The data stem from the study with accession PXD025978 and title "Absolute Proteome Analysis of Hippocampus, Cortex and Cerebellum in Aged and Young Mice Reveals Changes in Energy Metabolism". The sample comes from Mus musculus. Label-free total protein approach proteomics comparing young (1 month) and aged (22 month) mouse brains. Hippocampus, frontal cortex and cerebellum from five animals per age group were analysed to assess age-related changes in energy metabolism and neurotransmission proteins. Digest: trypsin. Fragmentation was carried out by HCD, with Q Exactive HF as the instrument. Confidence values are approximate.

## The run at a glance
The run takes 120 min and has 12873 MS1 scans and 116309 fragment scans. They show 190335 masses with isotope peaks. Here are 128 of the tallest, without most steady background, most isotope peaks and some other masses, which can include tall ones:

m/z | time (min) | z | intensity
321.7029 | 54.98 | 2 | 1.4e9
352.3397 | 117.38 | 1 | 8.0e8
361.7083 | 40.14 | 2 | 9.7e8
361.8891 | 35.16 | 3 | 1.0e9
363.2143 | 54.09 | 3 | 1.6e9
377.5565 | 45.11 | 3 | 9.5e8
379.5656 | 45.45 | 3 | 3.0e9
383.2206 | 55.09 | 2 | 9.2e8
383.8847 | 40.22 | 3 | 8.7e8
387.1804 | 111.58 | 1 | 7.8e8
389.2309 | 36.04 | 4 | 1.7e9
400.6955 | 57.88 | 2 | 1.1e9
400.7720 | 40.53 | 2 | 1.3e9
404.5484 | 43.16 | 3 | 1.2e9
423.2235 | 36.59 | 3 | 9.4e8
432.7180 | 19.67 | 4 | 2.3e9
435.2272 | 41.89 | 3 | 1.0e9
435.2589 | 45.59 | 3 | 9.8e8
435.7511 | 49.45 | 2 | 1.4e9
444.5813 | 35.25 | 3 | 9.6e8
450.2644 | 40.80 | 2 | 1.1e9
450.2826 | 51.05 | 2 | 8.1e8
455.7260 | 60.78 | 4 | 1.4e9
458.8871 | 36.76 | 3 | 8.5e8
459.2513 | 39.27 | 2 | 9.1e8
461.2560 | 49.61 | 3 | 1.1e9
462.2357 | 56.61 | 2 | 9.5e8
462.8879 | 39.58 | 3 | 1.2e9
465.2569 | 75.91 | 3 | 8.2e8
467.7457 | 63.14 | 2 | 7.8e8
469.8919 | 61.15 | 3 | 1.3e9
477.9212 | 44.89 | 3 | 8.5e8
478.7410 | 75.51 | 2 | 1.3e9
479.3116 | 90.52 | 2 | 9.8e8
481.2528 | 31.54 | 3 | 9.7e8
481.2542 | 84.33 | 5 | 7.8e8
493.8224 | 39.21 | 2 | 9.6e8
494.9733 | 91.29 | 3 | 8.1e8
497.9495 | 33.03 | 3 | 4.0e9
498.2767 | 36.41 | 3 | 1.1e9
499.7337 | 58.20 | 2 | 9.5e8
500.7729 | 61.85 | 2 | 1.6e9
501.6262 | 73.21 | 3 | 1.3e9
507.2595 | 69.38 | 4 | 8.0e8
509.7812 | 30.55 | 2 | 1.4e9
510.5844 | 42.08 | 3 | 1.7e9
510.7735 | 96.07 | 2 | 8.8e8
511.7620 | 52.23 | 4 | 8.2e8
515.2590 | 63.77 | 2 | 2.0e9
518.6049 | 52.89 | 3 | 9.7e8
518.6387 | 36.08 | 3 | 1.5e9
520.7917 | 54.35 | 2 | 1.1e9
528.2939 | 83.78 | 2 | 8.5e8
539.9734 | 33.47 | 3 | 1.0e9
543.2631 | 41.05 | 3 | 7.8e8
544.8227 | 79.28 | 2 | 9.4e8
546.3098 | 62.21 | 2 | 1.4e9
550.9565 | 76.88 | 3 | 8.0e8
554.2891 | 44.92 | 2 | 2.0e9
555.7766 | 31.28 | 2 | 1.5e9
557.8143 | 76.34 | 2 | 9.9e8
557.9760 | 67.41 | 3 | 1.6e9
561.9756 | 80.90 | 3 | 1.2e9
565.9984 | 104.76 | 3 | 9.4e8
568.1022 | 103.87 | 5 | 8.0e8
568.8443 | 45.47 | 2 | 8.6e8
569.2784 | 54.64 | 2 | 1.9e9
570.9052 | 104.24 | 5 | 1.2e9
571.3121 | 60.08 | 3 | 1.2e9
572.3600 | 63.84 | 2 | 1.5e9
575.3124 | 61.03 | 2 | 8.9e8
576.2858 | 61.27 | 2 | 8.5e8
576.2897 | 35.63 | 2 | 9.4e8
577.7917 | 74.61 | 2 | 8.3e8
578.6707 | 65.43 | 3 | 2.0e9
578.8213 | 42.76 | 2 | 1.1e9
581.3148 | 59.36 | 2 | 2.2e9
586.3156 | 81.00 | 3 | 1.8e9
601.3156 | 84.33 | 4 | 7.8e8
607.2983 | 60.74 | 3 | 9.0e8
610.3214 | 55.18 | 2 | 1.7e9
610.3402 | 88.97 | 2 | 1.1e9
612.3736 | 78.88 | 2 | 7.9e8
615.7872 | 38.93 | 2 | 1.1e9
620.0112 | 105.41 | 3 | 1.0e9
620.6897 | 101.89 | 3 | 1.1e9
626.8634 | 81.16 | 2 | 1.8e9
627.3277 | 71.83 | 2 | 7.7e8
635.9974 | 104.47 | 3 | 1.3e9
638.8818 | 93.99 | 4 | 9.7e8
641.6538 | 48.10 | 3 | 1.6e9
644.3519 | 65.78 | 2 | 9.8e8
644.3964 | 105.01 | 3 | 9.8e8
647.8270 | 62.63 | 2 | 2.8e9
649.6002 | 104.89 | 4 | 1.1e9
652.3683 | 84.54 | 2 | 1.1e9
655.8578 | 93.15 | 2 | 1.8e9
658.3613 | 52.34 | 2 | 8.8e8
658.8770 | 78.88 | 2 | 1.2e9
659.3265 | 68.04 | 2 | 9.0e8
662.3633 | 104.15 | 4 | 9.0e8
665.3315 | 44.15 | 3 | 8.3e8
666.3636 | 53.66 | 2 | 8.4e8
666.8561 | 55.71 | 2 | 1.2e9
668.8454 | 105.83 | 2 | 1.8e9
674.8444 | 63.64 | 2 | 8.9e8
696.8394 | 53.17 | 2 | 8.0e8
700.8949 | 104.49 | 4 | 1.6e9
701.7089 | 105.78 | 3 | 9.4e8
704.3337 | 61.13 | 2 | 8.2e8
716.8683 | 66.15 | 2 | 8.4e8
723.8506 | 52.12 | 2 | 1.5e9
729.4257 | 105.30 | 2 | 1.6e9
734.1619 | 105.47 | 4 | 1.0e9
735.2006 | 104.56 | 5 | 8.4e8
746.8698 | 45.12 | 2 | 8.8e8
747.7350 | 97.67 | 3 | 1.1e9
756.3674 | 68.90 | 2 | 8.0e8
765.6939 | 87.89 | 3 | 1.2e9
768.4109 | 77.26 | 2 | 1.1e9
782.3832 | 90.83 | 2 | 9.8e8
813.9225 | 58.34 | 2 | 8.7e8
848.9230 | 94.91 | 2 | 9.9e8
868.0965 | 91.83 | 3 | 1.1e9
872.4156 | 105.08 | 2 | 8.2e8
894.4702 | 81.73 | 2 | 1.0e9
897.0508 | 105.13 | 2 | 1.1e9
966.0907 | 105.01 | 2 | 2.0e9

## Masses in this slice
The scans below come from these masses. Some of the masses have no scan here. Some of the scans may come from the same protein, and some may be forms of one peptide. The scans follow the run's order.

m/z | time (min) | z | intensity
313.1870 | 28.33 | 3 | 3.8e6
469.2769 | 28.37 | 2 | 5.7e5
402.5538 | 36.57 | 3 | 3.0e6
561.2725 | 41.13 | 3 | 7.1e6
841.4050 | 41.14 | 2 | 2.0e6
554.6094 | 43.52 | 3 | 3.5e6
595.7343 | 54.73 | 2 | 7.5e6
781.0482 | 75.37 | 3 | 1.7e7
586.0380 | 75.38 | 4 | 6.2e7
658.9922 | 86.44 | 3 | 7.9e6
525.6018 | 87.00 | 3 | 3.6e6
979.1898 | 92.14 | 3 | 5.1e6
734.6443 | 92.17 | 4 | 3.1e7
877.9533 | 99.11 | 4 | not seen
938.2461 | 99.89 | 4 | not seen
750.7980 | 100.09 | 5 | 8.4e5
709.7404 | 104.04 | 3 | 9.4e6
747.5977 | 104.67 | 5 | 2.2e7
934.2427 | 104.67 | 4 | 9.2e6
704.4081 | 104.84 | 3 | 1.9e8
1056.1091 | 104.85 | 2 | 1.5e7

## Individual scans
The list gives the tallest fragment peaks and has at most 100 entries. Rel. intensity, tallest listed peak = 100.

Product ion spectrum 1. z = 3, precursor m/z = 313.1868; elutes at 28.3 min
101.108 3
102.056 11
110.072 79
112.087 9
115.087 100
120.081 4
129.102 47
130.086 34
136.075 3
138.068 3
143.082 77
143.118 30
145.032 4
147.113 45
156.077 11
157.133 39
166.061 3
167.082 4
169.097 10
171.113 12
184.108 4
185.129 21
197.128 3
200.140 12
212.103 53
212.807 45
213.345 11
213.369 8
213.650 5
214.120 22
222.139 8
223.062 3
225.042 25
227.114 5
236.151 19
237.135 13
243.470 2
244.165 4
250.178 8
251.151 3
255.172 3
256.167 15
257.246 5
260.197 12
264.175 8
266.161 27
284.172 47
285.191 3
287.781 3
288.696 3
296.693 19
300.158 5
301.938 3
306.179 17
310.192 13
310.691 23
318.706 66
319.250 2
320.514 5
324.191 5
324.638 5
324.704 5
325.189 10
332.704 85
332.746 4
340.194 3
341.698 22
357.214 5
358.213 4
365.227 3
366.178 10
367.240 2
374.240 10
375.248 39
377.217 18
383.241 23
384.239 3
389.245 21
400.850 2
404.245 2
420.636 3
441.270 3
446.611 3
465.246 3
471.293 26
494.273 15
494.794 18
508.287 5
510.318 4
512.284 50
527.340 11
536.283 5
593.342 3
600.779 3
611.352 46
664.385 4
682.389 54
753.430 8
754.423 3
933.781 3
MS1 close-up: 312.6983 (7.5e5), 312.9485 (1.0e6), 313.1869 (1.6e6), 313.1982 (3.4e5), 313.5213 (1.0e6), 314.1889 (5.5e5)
Rank 1: IAAAVEVHK (confidence 99%)
Protein: Fumarate hydratase, mitochondrial (Fh, P97807)
Fragment assignments: 101.108 [Imm-K] | 102.056 [Imm-E] | 110.072 [Imm-H] | 129.102 [y1-H2O] | 130.086 [y1-NH3] | 147.113 [y1] | 157.133 [a2] | 185.129 [b2] | 214.120 [int AAA] | 256.167 [b3] | 266.161 [y2-H2O] | 284.172 [y2] | 300.158 [int AVE] | 306.179 [y5++] | 341.698 [y6++] | 365.227 [y3-H2O] | 366.178 [int EVH] | 377.217 [y7++] | 383.241 [y3] | 465.246 [int VEVH] | 494.273 [y4-H2O] | 512.284 [y4] | 593.342 [y5-H2O] | 611.352 [y5] | 664.385 [y6-H2O] | 682.389 [y6] | 753.430 [y7]

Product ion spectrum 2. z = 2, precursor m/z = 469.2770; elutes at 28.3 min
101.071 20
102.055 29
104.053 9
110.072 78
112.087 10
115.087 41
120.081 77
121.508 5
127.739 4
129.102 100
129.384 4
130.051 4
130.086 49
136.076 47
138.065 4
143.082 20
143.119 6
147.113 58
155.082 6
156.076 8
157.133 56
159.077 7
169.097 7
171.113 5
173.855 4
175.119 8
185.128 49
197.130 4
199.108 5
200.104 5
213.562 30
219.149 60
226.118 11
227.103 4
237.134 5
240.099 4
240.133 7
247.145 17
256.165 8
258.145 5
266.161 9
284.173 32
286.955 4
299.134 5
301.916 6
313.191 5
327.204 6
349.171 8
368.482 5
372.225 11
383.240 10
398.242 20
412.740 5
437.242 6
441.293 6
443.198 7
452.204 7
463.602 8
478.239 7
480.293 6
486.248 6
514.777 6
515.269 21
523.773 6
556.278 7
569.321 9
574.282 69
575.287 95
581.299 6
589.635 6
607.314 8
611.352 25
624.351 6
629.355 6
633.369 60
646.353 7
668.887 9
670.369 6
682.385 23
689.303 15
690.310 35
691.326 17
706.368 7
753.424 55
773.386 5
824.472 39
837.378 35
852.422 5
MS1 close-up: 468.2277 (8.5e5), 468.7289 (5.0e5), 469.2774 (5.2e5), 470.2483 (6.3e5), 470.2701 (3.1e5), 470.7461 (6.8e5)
The same neutral mass as scan 1, at another charge and at about the same time. Recurring here: that scan's b2, b3, y1, y2, y3, y5, y6 and y7.
Rank 1: IAAAVEVHK (confidence 99%)
Protein: Fumarate hydratase, mitochondrial (Fh, P97807)
Fragment assignments: 102.055 [Imm-E] | 110.072 [Imm-H] | 129.102 [y1-H2O] | 130.086 [y1-NH3] | 147.113 [y1] | 157.133 [a2] | 185.128 [b2] | 256.165 [b3] | 266.161 [y2-H2O] | 284.173 [y2] | 327.204 [b4] | 383.240 [y3] | 412.740 [y8++] | 611.352 [y5] | 682.385 [y6] | 753.424 [y7] | 824.472 [y8]

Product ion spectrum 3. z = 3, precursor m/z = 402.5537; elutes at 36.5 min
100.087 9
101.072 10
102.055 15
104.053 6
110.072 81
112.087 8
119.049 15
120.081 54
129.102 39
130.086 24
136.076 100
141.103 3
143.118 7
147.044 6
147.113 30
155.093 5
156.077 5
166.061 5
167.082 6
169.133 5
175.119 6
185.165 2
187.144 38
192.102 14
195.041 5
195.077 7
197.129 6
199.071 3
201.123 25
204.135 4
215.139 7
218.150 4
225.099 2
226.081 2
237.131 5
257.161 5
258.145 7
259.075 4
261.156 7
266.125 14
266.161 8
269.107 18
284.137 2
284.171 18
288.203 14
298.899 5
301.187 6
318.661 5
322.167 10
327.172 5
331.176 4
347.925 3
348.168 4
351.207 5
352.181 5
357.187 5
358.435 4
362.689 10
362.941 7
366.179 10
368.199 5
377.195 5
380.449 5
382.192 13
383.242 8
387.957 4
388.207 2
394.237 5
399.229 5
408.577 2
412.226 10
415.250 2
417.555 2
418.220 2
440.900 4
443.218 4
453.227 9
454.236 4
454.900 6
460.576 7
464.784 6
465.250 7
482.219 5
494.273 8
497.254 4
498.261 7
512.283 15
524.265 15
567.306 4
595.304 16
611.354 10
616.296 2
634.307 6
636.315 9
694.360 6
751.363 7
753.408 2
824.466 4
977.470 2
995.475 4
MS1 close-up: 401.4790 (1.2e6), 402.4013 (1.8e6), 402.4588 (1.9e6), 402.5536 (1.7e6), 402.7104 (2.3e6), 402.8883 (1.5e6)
Compared with scan 2, this peptide measures about 268.10 Da heavier. The peaks in common include scan 2's y1, y2, y3, y5 and y8. Moved by the same mass: scan 2's b2 to 453.227 (b4 here), b3 to 524.265 (b5 here), b4 to 595.304 (b6 here).
Rank 1: MHIAAAVEVHK (confidence 99%)
Protein: Fumarate hydratase, mitochondrial (Fh, P97807)
Fragment assignments: 102.055 [Imm-E] | 104.053 [Imm-M] | 110.072 [Imm-H] | 129.102 [y1-H2O] | 130.086 [y1-NH3] | 147.113 [y1] | 266.161 [y2-H2O] | 269.107 [b2] | 284.171 [y2] | 348.168 [int EVH-H2O] | 366.179 [int EVH] | 382.192 [b3] | 383.242 [y3] | 453.227 [b4] | 465.250 [int VEVH] | 494.273 [y4-H2O] | 512.283 [y4] | 524.265 [b5] | 567.306 [a6] | 595.304 [b6] | 611.354 [y5] | 694.360 [b7] | 824.466 [y8]

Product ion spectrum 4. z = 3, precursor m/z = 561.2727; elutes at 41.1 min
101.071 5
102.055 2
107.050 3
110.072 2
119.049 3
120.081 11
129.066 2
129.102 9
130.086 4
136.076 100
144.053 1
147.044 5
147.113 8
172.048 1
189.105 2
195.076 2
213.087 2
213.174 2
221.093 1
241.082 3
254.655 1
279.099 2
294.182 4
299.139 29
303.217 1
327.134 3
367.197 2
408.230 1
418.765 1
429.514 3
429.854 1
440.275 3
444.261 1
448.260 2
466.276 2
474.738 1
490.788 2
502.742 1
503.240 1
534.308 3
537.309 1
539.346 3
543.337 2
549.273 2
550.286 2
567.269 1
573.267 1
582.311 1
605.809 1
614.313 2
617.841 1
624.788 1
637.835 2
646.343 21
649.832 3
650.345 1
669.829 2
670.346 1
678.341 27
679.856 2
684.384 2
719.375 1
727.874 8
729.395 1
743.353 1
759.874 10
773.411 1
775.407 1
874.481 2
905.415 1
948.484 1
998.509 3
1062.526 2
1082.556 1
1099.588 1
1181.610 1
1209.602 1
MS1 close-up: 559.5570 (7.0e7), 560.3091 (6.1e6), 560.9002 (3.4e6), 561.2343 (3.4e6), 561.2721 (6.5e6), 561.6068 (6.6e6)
Rank 1: YYGAQTVRSTM[Oxidation]NFK (confidence 99%)
Protein: Fumarate hydratase, mitochondrial (Fh, P97807)
Fragment assignments: 101.071 [Imm-Q] | 120.081 [Imm-F] | 129.066 [int GA] | 129.102 [y1-H2O] | 130.086 [y1-NH3] | 136.076 [Imm-Y] | 147.113 [y1] | 221.093 [int YG] | 294.182 [y2] | 299.139 [a2] | 327.134 [b2] | 408.230 [y3] | 444.261 [int TVRS] | 550.286 [y9++] | 582.311 [y10-CH4SO++] | 614.313 [y10++] | 646.343 [y12-CH4SO++] | 649.832 [y11++] | 669.829 [y12-NH3++] | 678.341 [y12++] | 727.874 [y13-CH4SO++] | 759.874 [y13++] | 998.509 [y8] | 1209.602 [y10-H2O]

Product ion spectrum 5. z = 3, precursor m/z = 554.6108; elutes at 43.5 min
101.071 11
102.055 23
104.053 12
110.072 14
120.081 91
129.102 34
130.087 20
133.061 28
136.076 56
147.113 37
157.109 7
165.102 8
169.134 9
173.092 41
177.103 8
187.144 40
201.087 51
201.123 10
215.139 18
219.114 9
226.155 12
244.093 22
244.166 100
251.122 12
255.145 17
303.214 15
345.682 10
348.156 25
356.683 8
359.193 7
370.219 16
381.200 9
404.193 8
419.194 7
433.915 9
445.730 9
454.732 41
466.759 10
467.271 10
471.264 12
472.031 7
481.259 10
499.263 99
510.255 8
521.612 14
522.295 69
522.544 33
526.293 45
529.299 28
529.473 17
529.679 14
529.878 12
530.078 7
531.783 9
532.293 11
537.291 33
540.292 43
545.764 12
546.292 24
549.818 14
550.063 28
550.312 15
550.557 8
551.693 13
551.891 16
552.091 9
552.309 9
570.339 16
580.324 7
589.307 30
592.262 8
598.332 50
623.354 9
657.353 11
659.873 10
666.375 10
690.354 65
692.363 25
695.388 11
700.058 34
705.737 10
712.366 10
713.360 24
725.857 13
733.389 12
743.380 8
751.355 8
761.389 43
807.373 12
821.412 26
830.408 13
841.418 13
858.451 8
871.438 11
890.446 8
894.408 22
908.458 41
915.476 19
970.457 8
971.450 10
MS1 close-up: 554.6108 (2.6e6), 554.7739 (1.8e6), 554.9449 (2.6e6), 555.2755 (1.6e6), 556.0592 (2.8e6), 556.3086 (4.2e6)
Rank 1: RAAAEVN[Deamidated]QEYGLDPK (confidence 98%)
Protein: Fumarate hydratase, mitochondrial (Fh, P97807)
Fragment assignments: 101.071 [Imm-Q] | 102.055 [Imm-E] | 129.102 [y1-H2O] | 130.087 [y1-NH3] | 136.076 [Imm-Y] | 147.113 [y1] | 177.103 [b4-NH3++] | 226.155 [y2-H2O] | 244.166 [y2] | 359.193 [y3] | 370.219 [b4] | 499.263 [b5] | 529.299 [y5] | 570.339 [a6] | 580.324 [b6-H2O] | 598.332 [b6] | 692.363 [y6] | 713.360 [b7] | 821.412 [y7] | 841.418 [b8] | 970.457 [b9]

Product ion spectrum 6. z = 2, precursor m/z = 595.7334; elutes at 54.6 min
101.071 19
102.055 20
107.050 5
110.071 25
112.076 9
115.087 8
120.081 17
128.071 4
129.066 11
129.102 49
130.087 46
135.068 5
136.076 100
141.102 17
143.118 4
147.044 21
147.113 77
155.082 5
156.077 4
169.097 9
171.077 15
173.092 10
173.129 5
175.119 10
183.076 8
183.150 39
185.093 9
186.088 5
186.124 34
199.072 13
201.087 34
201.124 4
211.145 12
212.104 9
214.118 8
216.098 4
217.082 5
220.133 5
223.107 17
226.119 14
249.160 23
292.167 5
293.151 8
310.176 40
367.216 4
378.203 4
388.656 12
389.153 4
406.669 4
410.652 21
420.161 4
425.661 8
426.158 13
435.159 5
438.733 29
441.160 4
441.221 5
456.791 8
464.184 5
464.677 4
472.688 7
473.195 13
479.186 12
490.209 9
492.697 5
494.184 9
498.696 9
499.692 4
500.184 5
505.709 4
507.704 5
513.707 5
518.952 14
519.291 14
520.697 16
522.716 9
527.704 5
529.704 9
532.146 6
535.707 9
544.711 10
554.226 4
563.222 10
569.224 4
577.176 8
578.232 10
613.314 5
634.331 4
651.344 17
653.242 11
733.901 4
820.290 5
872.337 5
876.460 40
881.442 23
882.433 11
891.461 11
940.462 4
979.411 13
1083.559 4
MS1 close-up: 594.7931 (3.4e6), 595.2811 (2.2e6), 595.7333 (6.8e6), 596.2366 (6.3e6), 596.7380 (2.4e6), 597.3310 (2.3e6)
Rank 1: none found

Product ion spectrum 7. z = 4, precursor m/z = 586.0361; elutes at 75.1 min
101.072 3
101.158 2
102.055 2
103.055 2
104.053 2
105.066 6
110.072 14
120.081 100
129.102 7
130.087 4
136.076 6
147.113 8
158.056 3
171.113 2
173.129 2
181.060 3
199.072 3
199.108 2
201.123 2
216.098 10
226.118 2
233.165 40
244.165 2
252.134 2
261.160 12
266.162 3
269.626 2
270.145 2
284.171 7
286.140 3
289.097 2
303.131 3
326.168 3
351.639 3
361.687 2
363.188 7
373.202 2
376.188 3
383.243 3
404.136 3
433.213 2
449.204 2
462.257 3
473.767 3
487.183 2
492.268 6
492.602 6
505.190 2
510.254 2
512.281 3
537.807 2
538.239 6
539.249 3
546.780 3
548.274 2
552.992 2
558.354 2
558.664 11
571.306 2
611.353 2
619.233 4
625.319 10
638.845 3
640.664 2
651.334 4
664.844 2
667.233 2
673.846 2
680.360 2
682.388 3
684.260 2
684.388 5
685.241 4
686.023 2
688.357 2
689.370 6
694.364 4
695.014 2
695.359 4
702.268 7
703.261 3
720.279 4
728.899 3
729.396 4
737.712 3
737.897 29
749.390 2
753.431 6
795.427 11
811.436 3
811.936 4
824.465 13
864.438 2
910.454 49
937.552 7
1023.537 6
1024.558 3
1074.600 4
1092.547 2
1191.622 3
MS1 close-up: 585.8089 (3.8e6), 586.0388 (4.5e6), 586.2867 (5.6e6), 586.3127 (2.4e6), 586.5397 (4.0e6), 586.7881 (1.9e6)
Compared with scan 3, the neutral mass is about 1135.48 Da heavier. The peaks in common include scan 3's y1, y2, y3, y4, y5 and y8.
Rank 1: SQSSNDTFPTAMHIAAAVEVHK (confidence 99%)
Protein: Fumarate hydratase, mitochondrial (Fh, P97807)
Fragment assignments: 101.072 [Imm-Q] | 102.055 [Imm-E] | 104.053 [Imm-M] | 110.072 [Imm-H] | 120.081 [Imm-F] | 129.102 [y1-H2O] | 130.087 [y1-NH3] | 147.113 [y1] | 171.113 [int AV] | 199.072 [b2-NH3] | 199.108 [int PT] | 216.098 [b2] | 252.134 [int PTA-H2O] | 266.162 [y2-H2O] | 270.145 [int PTA] | 284.171 [y2] | 303.131 [b3] | 383.243 [y3] | 487.183 [b5-NH3] | 492.268 [y14+++] | 492.602 [y14+++ isotope] | 512.281 [y4] | 537.807 [y10++] | 611.353 [y5] | 619.233 [b6] | 638.845 [y12++] | 651.334 [y18+++] | 680.360 [y13-H2O++] | 682.388 [y6] | 689.370 [y13++] | 702.268 [b7-H2O] | 703.261 [b7-NH3] | 720.279 [b7] | 728.899 [y14-H2O++] | 729.396 [y14-H2O++ isotope] | 737.897 [y14++] | 753.431 [y7] | 811.436 [y15++] | 811.936 [y15++ isotope] | 824.465 [y8] | 910.454 [y17-H2O++] | 937.552 [y9] | 1074.600 [y10]

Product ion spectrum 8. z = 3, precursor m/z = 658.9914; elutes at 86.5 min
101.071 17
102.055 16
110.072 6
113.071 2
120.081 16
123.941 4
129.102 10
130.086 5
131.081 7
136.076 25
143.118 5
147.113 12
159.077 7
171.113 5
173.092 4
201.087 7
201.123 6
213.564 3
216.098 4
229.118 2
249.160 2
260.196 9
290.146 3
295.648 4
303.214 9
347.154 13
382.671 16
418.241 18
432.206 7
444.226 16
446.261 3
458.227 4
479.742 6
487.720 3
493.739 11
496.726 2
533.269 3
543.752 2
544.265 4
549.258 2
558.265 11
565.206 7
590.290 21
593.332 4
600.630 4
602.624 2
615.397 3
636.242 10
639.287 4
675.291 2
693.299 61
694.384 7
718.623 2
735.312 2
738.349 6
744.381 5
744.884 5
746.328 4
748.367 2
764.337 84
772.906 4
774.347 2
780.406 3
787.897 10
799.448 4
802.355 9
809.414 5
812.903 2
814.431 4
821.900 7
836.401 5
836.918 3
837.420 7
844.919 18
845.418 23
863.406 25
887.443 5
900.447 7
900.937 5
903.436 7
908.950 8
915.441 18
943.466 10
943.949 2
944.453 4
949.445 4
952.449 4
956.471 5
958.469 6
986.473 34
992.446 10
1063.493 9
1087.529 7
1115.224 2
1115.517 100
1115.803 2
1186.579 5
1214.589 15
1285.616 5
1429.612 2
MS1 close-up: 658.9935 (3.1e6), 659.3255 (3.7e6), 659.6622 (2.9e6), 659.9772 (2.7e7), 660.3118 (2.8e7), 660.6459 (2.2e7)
Rank 1: ASQNSFRVEFDTFGELK (confidence 99%)
Protein: Fumarate hydratase, mitochondrial (Fh, P97807)
Fragment assignments: 101.071 [Imm-Q] | 102.055 [Imm-E] | 120.081 [Imm-F] | 129.102 [y1-H2O] | 130.086 [y1-NH3] | 131.081 [a2] | 147.113 [y1] | 159.077 [b2] | 260.196 [y2] | 446.261 [y4] | 593.332 [y5] | 694.384 [y6] | 744.381 [y12++] | 744.884 [y12++ isotope] | 774.347 [b7-NH3] | 787.897 [y13++] | 809.414 [y7] | 836.401 [y14-NH3++] | 844.919 [y14++] | 845.418 [y14++ isotope] | 908.950 [y15++] | 943.466 [y16-H2O++] | 943.949 [y16-NH3++] | 944.453 [y16-NH3++ isotope] | 956.471 [y8]

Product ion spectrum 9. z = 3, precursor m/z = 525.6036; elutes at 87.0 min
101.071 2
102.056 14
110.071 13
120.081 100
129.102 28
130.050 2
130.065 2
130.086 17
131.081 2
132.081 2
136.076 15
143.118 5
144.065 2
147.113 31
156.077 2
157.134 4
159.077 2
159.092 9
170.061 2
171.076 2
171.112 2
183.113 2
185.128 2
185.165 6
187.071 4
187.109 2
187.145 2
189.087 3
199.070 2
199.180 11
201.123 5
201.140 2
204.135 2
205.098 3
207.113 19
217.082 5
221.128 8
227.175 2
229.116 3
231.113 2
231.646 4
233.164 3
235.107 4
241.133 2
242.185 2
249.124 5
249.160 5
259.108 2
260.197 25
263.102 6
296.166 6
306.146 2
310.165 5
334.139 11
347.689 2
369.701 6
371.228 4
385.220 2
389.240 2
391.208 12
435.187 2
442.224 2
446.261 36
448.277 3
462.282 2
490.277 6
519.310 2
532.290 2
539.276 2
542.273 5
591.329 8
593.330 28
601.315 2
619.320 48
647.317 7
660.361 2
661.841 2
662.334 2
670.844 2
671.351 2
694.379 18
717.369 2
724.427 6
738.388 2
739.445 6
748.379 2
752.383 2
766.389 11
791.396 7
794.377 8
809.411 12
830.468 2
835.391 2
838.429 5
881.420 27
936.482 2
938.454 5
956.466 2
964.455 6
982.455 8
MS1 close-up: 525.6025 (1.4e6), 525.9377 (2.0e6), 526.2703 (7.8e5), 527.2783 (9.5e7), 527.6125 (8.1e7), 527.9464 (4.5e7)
Against scan 8, this peptide measures about 400.16 Da lighter. The peaks in common include scan 8's y1, y2, y4, y5, y6, y7 and y8.
Rank 1: SFRVEFDTFGELK (confidence 99%)
Protein: Fumarate hydratase, mitochondrial (Fh, P97807)
Fragment assignments: 102.056 [Imm-E] | 120.081 [Imm-F] | 129.102 [y1-H2O] | 130.086 [y1-NH3] | 147.113 [y1] | 159.077 [int GE-CO] | 187.071 [int GE] | 189.087 [int DT-CO] | 199.070 [int DT-H2O] | 201.123 [int VE-CO] | 205.098 [int FG] | 207.113 [a2] | 217.082 [int DT] | 221.128 [int TF-CO] | 229.116 [int VE] | 231.113 [int TF-H2O] | 235.107 [b2] | 242.185 [y2-H2O] | 249.124 [int TF] | 260.197 [y2] | 263.102 [int FD] | 306.146 [int TFG] | 310.165 [b5++] | 334.139 [int FGE] | 347.689 [y6++] | 371.228 [y3-H2O] | 385.220 [int RVE] | 389.240 [y3] | 391.208 [b3] | 435.187 [int TFGE] | 446.261 [y4] | 462.282 [a4] | 490.277 [b4] | 532.290 [int FRVE] | 591.329 [a5] | 593.330 [y5] | 601.315 [b5-H2O] | 619.320 [b5] | 661.841 [y11-H2O++] | 662.334 [y11-NH3++] | 670.844 [y11++] | 671.351 [y11++ isotope] | 694.379 [y6] | 748.379 [b6-H2O] | 766.389 [b6] | 791.396 [y7-H2O] | 809.411 [y7] | 881.420 [b7] | 938.454 [y8-H2O] | 956.466 [y8] | 964.455 [b8-H2O] | 982.455 [b8]

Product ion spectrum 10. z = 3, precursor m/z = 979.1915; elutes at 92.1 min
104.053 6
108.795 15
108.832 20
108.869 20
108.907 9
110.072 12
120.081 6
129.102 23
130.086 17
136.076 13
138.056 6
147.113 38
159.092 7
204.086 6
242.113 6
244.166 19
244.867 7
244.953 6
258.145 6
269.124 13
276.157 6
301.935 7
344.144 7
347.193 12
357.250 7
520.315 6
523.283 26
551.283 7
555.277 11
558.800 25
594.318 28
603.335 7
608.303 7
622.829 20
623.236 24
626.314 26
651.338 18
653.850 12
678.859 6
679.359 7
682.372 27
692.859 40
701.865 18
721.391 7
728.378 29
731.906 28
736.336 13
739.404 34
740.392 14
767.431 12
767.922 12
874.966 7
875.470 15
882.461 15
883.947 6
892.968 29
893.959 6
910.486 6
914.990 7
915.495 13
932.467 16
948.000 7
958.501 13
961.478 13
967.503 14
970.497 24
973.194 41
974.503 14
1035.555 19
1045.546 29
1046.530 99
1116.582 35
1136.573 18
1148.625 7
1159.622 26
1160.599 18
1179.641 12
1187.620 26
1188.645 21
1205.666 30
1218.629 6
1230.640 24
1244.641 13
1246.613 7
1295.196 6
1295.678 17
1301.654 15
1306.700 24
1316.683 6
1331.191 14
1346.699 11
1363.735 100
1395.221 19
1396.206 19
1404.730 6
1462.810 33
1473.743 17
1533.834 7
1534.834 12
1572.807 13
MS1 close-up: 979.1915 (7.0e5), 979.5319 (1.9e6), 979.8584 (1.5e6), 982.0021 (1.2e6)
Rank 1: AAMPRIYELAAGGTAVGTGLNTRIGFAEK (confidence 99%)
Protein: Fumarate hydratase, mitochondrial (Fh, P97807)
Fragment assignments: 104.053 [Imm-M] | 120.081 [Imm-F] | 129.102 [y1-H2O] | 130.086 [y1-NH3] | 136.076 [Imm-Y] | 147.113 [y1] | 258.145 [y2-H2O] | 276.157 [y2] | 347.193 [y3] | 523.283 [b9++] | 551.283 [y5] | 558.800 [b10++] | 594.318 [b11++] | 603.335 [y11++] | 622.829 [b12++] | 651.338 [b13++] | 653.850 [y12++] | 682.372 [y13++] | 692.859 [b14-H2O++] | 701.865 [b14++] | 728.378 [b15-H2O++] | 731.906 [y14++] | 767.431 [y15++] | 874.966 [y18++] | 910.486 [y19++] | 932.467 [b8] | 973.194 [p-H2O+++] | 1035.555 [y9] | 1045.546 [b9] | 1116.582 [b10] | 1148.625 [y10] | 1187.620 [b11] | 1188.645 [y11-NH3] | 1205.666 [y11] | 1244.641 [b12] | 1295.196 [b26++] | 1301.654 [b13] | 1306.700 [y12] | 1346.699 [y13-NH3] | 1363.735 [y13] | 1395.221 [b28++] | 1462.810 [y14] | 1473.743 [b15] | 1533.834 [y15] | 1534.834 [y15 isotope] | 1572.807 [b16]

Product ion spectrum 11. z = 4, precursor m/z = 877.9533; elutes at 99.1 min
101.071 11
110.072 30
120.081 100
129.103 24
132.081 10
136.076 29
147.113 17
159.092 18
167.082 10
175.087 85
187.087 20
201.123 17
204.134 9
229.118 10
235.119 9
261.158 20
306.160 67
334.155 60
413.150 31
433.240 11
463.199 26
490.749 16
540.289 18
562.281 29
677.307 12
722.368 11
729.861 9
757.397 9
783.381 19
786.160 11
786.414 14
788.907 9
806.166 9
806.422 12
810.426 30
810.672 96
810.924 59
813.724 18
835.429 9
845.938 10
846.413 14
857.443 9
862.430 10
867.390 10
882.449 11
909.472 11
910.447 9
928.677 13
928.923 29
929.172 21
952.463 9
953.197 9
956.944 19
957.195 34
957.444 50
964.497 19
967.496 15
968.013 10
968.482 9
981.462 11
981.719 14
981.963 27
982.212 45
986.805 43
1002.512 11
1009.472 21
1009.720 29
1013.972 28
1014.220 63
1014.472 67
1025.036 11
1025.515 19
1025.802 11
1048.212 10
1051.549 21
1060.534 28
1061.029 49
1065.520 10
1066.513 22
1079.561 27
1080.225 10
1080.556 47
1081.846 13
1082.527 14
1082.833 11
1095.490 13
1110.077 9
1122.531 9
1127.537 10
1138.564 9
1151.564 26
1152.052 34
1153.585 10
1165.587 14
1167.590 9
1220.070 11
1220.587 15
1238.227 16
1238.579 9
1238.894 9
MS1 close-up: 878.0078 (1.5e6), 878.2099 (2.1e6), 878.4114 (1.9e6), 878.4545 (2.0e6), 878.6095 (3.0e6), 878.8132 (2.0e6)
Rank 1: IGRTHTQDAVPLTLGQEFSGYVQQVQYAM[Oxidation]VR (confidence 60%) or none of these (confidence 40%)
Protein: Fumarate hydratase, mitochondrial (Fh, P97807), if the peptide is right
Fragment assignments: 101.071 [Imm-Q] | 110.072 [Imm-H] | 120.081 [Imm-F] | 136.076 [Imm-Y] | 490.749 [b9++] | 783.381 [y6] | 846.413 [y14++] | 882.449 [y7] | 1079.561 [b10] | 1138.564 [y9]
Likely also present: FWEVISDEHGIDPTGTYHGDSDLQLDRISVYYNEATGGK, 5+, precursor 877.81. Ions: 147.113 [y1] | 204.134 [y2] | 261.158 [y3] | 334.155 [b2] | 433.240 [y5] | 463.199 [b3] | 562.281 [y6]

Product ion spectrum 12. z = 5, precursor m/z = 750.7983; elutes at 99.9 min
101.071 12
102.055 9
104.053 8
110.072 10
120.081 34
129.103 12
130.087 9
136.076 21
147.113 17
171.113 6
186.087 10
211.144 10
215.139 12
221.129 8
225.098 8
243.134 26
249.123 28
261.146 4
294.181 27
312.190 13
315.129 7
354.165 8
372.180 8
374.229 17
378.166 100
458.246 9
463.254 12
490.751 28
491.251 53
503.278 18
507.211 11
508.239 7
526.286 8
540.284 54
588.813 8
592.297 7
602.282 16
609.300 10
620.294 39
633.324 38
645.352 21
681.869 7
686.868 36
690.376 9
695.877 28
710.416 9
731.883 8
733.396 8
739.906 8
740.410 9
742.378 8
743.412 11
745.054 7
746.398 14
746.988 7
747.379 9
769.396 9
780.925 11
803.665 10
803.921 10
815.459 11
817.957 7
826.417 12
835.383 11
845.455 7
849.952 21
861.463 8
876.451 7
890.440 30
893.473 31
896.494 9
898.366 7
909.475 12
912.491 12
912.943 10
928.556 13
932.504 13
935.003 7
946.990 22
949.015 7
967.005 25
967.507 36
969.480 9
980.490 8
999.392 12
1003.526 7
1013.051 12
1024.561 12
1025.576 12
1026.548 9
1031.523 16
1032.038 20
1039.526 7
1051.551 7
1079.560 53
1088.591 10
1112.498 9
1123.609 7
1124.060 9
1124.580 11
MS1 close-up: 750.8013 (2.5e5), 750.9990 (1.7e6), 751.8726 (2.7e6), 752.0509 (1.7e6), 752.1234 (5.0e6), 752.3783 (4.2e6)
Rank 1: IGRTHTQDAVPLTLGQEFSGYVQQVQYAM[Oxidation]VRIK (confidence 99%)
Protein: Fumarate hydratase, mitochondrial (Fh, P97807)
Fragment assignments: 101.071 [Imm-Q] | 102.055 [Imm-E] | 104.053 [Imm-M] | 110.072 [Imm-H] | 120.081 [Imm-F] | 129.103 [y1-H2O] | 130.087 [y1-NH3] | 136.076 [Imm-Y] | 147.113 [y1] | 171.113 [b2] | 294.181 [int PLT-H2O] | 312.190 [int PLT] | 315.129 [int QDA] | 490.751 [b9++] | 540.284 [b10++] | 588.813 [b11++] | 645.352 [b12++] | 681.869 [y11-NH3++] | 686.868 [b13-H2O++] | 690.376 [y11++] | 695.877 [b13++] | 739.906 [y12++] | 740.410 [y12++ isotope] | 743.412 [b14-H2O++] | 747.379 [p-NH3^5] | 780.925 [b15++] | 817.957 [y14-CH4SO++] | 849.952 [y14++] | 876.451 [b24+++] | 893.473 [y15++] | 896.494 [y7] | 909.475 [b17++] | 935.003 [y16-CH4SO++] | 967.005 [y16++] | 967.507 [y16++ isotope] | 980.490 [b9] | 1024.561 [y8] | 1031.523 [y17++] | 1079.560 [b10] | 1124.060 [y19++]

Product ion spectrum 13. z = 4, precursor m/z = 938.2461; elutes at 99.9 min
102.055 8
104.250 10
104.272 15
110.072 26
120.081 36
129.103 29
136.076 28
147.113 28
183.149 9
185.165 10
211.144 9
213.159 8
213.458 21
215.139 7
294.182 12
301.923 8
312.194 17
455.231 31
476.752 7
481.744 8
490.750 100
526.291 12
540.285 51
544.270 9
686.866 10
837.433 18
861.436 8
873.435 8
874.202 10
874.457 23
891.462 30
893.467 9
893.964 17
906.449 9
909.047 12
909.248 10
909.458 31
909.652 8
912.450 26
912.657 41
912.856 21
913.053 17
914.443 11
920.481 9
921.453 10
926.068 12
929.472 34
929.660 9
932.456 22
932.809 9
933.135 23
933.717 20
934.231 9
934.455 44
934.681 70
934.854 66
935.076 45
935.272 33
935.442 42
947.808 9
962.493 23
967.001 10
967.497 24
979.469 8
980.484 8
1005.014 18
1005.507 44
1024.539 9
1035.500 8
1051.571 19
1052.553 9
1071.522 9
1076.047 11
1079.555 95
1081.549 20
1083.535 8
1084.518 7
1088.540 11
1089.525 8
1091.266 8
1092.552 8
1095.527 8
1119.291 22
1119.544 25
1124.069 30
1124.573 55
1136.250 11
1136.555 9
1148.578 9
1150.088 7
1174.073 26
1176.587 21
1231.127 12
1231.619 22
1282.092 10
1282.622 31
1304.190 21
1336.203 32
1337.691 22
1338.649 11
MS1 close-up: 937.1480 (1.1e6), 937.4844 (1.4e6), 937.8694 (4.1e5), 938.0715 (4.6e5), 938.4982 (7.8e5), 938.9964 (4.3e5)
Same neutral mass as scan 12, at another charge and at about the same time. Shared peaks include scan 12's b9, b9++, b10, b10++, y1, y15++, y16++ and y19++.
Rank 1: IGRTHTQDAVPLTLGQEFSGYVQQVQYAM[Oxidation]VRIK (confidence 90%)
Protein: Fumarate hydratase, mitochondrial (Fh, P97807)
Fragment assignments: 102.055 [Imm-E] | 110.072 [Imm-H] | 120.081 [Imm-F] | 129.103 [y1-H2O] | 136.076 [Imm-Y] | 147.113 [y1] | 294.182 [int PLT-H2O] | 312.194 [int PLT] | 455.231 [b8++] | 481.744 [b9-H2O++] | 490.750 [b9++] | 540.285 [b10++] | 686.866 [b13-H2O++] | 893.467 [y15++] | 893.964 [y15++ isotope] | 909.458 [b8] | 962.493 [b9-H2O] | 967.001 [y16++] | 980.484 [b9] | 1051.571 [a10] | 1079.555 [b10] | 1124.069 [y19++] | 1124.573 [y19++ isotope] | 1136.555 [b21++] | 1231.127 [y21++] | 1231.619 [y21++ isotope] | 1336.203 [y23++]

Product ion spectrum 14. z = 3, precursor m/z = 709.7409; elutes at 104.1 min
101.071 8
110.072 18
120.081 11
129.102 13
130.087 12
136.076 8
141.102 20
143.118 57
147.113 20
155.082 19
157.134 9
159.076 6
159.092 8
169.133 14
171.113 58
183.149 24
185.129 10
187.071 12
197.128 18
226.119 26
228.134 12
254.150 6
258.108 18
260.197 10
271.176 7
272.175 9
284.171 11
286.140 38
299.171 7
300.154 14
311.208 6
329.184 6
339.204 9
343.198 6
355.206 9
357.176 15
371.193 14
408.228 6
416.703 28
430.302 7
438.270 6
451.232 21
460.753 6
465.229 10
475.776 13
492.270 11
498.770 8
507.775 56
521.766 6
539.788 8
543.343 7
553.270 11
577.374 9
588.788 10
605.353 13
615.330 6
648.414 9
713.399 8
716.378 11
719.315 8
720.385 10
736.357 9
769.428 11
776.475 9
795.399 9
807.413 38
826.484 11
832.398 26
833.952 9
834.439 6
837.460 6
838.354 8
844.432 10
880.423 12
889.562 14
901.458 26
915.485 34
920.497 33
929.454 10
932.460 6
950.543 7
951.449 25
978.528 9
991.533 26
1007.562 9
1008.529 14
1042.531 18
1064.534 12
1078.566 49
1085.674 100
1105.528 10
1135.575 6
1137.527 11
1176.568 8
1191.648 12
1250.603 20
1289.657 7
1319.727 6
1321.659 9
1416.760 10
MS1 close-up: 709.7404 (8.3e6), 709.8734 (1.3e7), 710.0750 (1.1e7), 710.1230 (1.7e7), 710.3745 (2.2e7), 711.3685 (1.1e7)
Rank 1: IGGATERM[Oxidation]PIPVIQAFGILK (confidence 99%)
Protein: Fumarate hydratase, mitochondrial (Fh, P97807)
Fragment assignments: 101.071 [Imm-Q] | 120.081 [Imm-F] | 129.102 [y1-H2O] | 130.087 [y1-NH3] | 143.118 [a2] | 147.113 [y1] | 171.113 [b2] | 228.134 [b3] | 260.197 [y2] | 271.176 [a4] | 299.171 [b4] | 416.703 [b8++] | 430.302 [y4] | 438.270 [int PVIQ] | 465.229 [b9++] | 521.766 [b10++] | 543.343 [y10++] | 577.374 [y5] | 648.414 [y6] | 832.398 [b8] | 901.458 [a9] | 929.454 [b9] | 950.543 [y17++] | 1007.562 [y19++] | 1042.531 [b10] | 1085.674 [y10]
Likely also present: VADALASAAGHLDDLPGALSALSDLHAHK, 4+, precursor 709.87. Ions: 284.171 [y2] | 286.140 [b3] | 355.206 [y3] | 357.176 [b4] | 492.270 [y4] | 605.353 [y5] | 807.413 [y7] | 920.497 [y8] | 991.533 [y9] | 1078.566 [y10] | 1191.648 [y11] | 1416.760 [y14]

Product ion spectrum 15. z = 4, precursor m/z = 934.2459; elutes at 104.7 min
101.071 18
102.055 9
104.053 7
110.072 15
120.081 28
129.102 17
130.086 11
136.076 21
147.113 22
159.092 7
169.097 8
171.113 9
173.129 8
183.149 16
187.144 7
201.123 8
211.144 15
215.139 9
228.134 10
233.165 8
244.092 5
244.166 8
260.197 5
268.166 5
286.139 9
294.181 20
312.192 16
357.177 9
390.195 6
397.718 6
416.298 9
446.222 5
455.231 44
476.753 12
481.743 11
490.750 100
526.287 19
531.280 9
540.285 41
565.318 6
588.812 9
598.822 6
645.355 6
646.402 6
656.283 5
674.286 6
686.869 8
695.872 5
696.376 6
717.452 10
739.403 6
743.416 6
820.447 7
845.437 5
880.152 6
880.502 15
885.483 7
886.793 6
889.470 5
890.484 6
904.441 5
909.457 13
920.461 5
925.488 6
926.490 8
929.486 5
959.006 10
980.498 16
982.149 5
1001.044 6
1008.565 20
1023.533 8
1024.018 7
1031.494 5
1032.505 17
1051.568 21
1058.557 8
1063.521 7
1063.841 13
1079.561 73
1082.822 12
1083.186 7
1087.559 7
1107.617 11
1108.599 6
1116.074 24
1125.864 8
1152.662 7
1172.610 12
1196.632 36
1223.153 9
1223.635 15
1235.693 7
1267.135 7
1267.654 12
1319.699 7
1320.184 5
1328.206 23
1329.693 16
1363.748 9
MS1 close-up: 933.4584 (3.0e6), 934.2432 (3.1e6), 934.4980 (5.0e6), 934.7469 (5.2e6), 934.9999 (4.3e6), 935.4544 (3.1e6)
Against scan 12, this peptide measures about 16.00 Da lighter. The peaks in common include that scan's b9, b9++, b10, b10++, b11++, b12++, b13++ and y1. Moved by the same mass, divided by the ion's charge: that scan's y7 to 880.502, y8 to 1008.565, y15++ to 885.483, y16++ to 959.006, y17++ to 1023.533.
Rank 1: IGRTHTQDAVPLTLGQEFSGYVQQVQYAMVRIK (confidence 99%)
Protein: Fumarate hydratase, mitochondrial (Fh, P97807)
Fragment assignments: 101.071 [Imm-Q] | 102.055 [Imm-E] | 104.053 [Imm-M] | 110.072 [Imm-H] | 120.081 [Imm-F] | 129.102 [y1-H2O] | 130.086 [y1-NH3] | 136.076 [Imm-Y] | 147.113 [y1] | 171.113 [b2] | 183.149 [int PL-CO] | 187.144 [int LT-CO] | 211.144 [int PL] | 215.139 [int LT] | 228.134 [int VQ] | 244.092 [int QD] | 260.197 [y2] | 268.166 [int AVP] | 286.139 [int DAV] | 294.181 [int PLT-H2O] | 312.192 [int PLT] | 397.718 [b7++] | 416.298 [y3] | 446.222 [b8-H2O++] | 455.231 [b8++] | 481.743 [b9-H2O++] | 490.750 [b9++] | 531.280 [b10-H2O++] | 540.285 [b10++] | 565.318 [b5] | 588.812 [b11++] | 645.355 [b12++] | 646.402 [y5] | 686.869 [b13-H2O++] | 695.872 [b13++] | 696.376 [b13++ isotope] | 717.452 [y6] | 743.416 [b14-H2O++] | 880.502 [y7] | 885.483 [y15++] | 909.457 [b8] | 959.006 [y16++] | 980.498 [b9] | 1008.565 [y8] | 1023.533 [y17++] | 1051.568 [a10] | 1079.561 [b10] | 1087.559 [y18++] | 1116.074 [y19++] | 1172.610 [y20++] | 1196.632 [b32+++] | 1235.693 [y10] | 1319.699 [y23-NH3++] | 1328.206 [y23++] | 1363.748 [y11]

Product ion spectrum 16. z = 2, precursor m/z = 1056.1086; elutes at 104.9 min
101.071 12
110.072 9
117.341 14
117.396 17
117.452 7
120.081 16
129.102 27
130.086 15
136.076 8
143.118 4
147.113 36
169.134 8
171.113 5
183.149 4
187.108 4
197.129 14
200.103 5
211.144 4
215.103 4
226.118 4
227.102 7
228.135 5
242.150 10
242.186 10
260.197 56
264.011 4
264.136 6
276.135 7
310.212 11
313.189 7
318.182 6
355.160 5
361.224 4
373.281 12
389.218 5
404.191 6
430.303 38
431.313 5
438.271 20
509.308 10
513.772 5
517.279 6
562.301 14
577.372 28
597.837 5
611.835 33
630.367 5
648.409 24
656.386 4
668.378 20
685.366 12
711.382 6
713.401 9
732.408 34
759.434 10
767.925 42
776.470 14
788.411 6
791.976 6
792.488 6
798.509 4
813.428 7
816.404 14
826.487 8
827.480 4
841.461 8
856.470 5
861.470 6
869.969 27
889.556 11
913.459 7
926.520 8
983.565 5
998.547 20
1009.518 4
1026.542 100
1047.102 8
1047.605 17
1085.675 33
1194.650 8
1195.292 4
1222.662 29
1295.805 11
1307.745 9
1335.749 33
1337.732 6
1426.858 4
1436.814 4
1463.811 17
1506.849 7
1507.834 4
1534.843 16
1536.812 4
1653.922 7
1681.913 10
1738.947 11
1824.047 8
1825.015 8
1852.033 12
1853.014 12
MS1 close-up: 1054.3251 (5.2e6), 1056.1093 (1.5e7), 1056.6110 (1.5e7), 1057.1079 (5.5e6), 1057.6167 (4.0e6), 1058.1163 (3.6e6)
Relative to scan 14, this peptide measures about 16.00 Da lighter. Recurring here: scan 14's b2, b3, y1, y2, y4, y5, y6 and y10. Moved by the same mass, divided by the ion's charge: that scan's b8 to 816.404, b9 to 913.459, b10 to 1026.542, b10++ to 513.772.
Rank 1: IGGATERMPIPVIQAFGILK (confidence 99%)
Protein: Fumarate hydratase, mitochondrial (Fh, P97807)
Fragment assignments: 101.071 [Imm-Q] | 120.081 [Imm-F] | 129.102 [y1-H2O] | 130.086 [y1-NH3] | 143.118 [a2] | 147.113 [y1] | 169.134 [int PV-CO] | 171.113 [b2] | 183.149 [int PI-CO] | 197.129 [int PV] | 200.103 [int QA] | 211.144 [int PI] | 228.135 [b3] | 242.150 [int IQ] | 242.186 [y2-H2O] | 260.197 [y2] | 276.135 [int AFG] | 310.212 [int IPV] | 313.189 [int IQA] | 318.182 [int FGI] | 373.281 [y3] | 389.218 [int AFGI] | 404.191 [int QAFG] | 430.303 [y4] | 438.271 [int PVIQ] | 509.308 [int PVIQA] | 513.772 [b10++] | 562.301 [b11++] | 577.372 [y5] | 611.835 [b12++] | 648.409 [y6] | 668.378 [b13++] | 685.366 [b7] | 732.408 [b14++] | 759.434 [y7-NH3] | 767.925 [b15++] | 776.470 [y7] | 788.411 [a8] | 791.976 [y14++] | 816.404 [b8] | 841.461 [b16++] | 869.969 [b17++] | 889.556 [y8] | 913.459 [b9] | 926.520 [b18++] | 998.547 [a10] | 1009.518 [b10-NH3] | 1026.542 [b10] | 1047.102 [p-H2O++] | 1047.605 [p-H2O++ isotope] | 1085.675 [y10] | 1222.662 [b12] | 1295.805 [y12] | 1307.745 [a13] | 1335.749 [b13] | 1426.858 [y13] | 1463.811 [b14] | 1506.849 [a15] | 1534.843 [b15] | 1653.922 [a16] | 1681.913 [b16] | 1738.947 [b17] | 1852.033 [b18]

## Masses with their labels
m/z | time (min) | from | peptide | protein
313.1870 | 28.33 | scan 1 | IAAAVEVHK | Fh
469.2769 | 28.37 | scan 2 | IAAAVEVHK | Fh
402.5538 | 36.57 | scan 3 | MHIAAAVEVHK | Fh
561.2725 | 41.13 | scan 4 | YYGAQTVRSTM[Oxidation]NFK | Fh
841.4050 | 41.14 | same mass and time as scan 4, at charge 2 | YYGAQTVRSTM[Oxidation]NFK | Fh
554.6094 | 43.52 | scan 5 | RAAAEVN[Deamidated]QEYGLDPK | Fh
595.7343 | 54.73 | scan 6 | no label | -
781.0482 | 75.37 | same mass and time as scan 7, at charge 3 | SQSSNDTFPTAMHIAAAVEVHK | Fh
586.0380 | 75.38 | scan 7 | SQSSNDTFPTAMHIAAAVEVHK | Fh
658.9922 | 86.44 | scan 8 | ASQNSFRVEFDTFGELK | Fh
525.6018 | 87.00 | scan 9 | SFRVEFDTFGELK | Fh
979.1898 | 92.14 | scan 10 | AAMPRIYELAAGGTAVGTGLNTRIGFAEK | Fh
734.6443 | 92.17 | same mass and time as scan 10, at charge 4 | AAMPRIYELAAGGTAVGTGLNTRIGFAEK | Fh
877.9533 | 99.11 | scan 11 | IGRTHTQDAVPLTLGQEFSGYVQQVQYAM[Oxidation]VR (uncertain) | Fh, if the peptide is right
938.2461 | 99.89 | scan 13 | IGRTHTQDAVPLTLGQEFSGYVQQVQYAM[Oxidation]VRIK | Fh
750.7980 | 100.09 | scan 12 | IGRTHTQDAVPLTLGQEFSGYVQQVQYAM[Oxidation]VRIK | Fh
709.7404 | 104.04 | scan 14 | IGGATERM[Oxidation]PIPVIQAFGILK | Fh
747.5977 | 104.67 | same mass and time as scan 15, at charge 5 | IGRTHTQDAVPLTLGQEFSGYVQQVQYAMVRIK | Fh
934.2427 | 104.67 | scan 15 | IGRTHTQDAVPLTLGQEFSGYVQQVQYAMVRIK | Fh
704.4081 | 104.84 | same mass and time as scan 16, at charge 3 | IGGATERMPIPVIQAFGILK | Fh
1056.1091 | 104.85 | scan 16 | IGGATERMPIPVIQAFGILK | Fh

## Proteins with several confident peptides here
- Scans 1, 2, 3, 4, 5, 7, 8, 9, 10, 12, 13, 14, 15 and 16: 10 peptides of Fumarate hydratase, mitochondrial (Fh, P97807). These scans cover residues 42-58, 64-112, 181-202 and 228-289 of its 507 residues. Scan 11 may belong here too.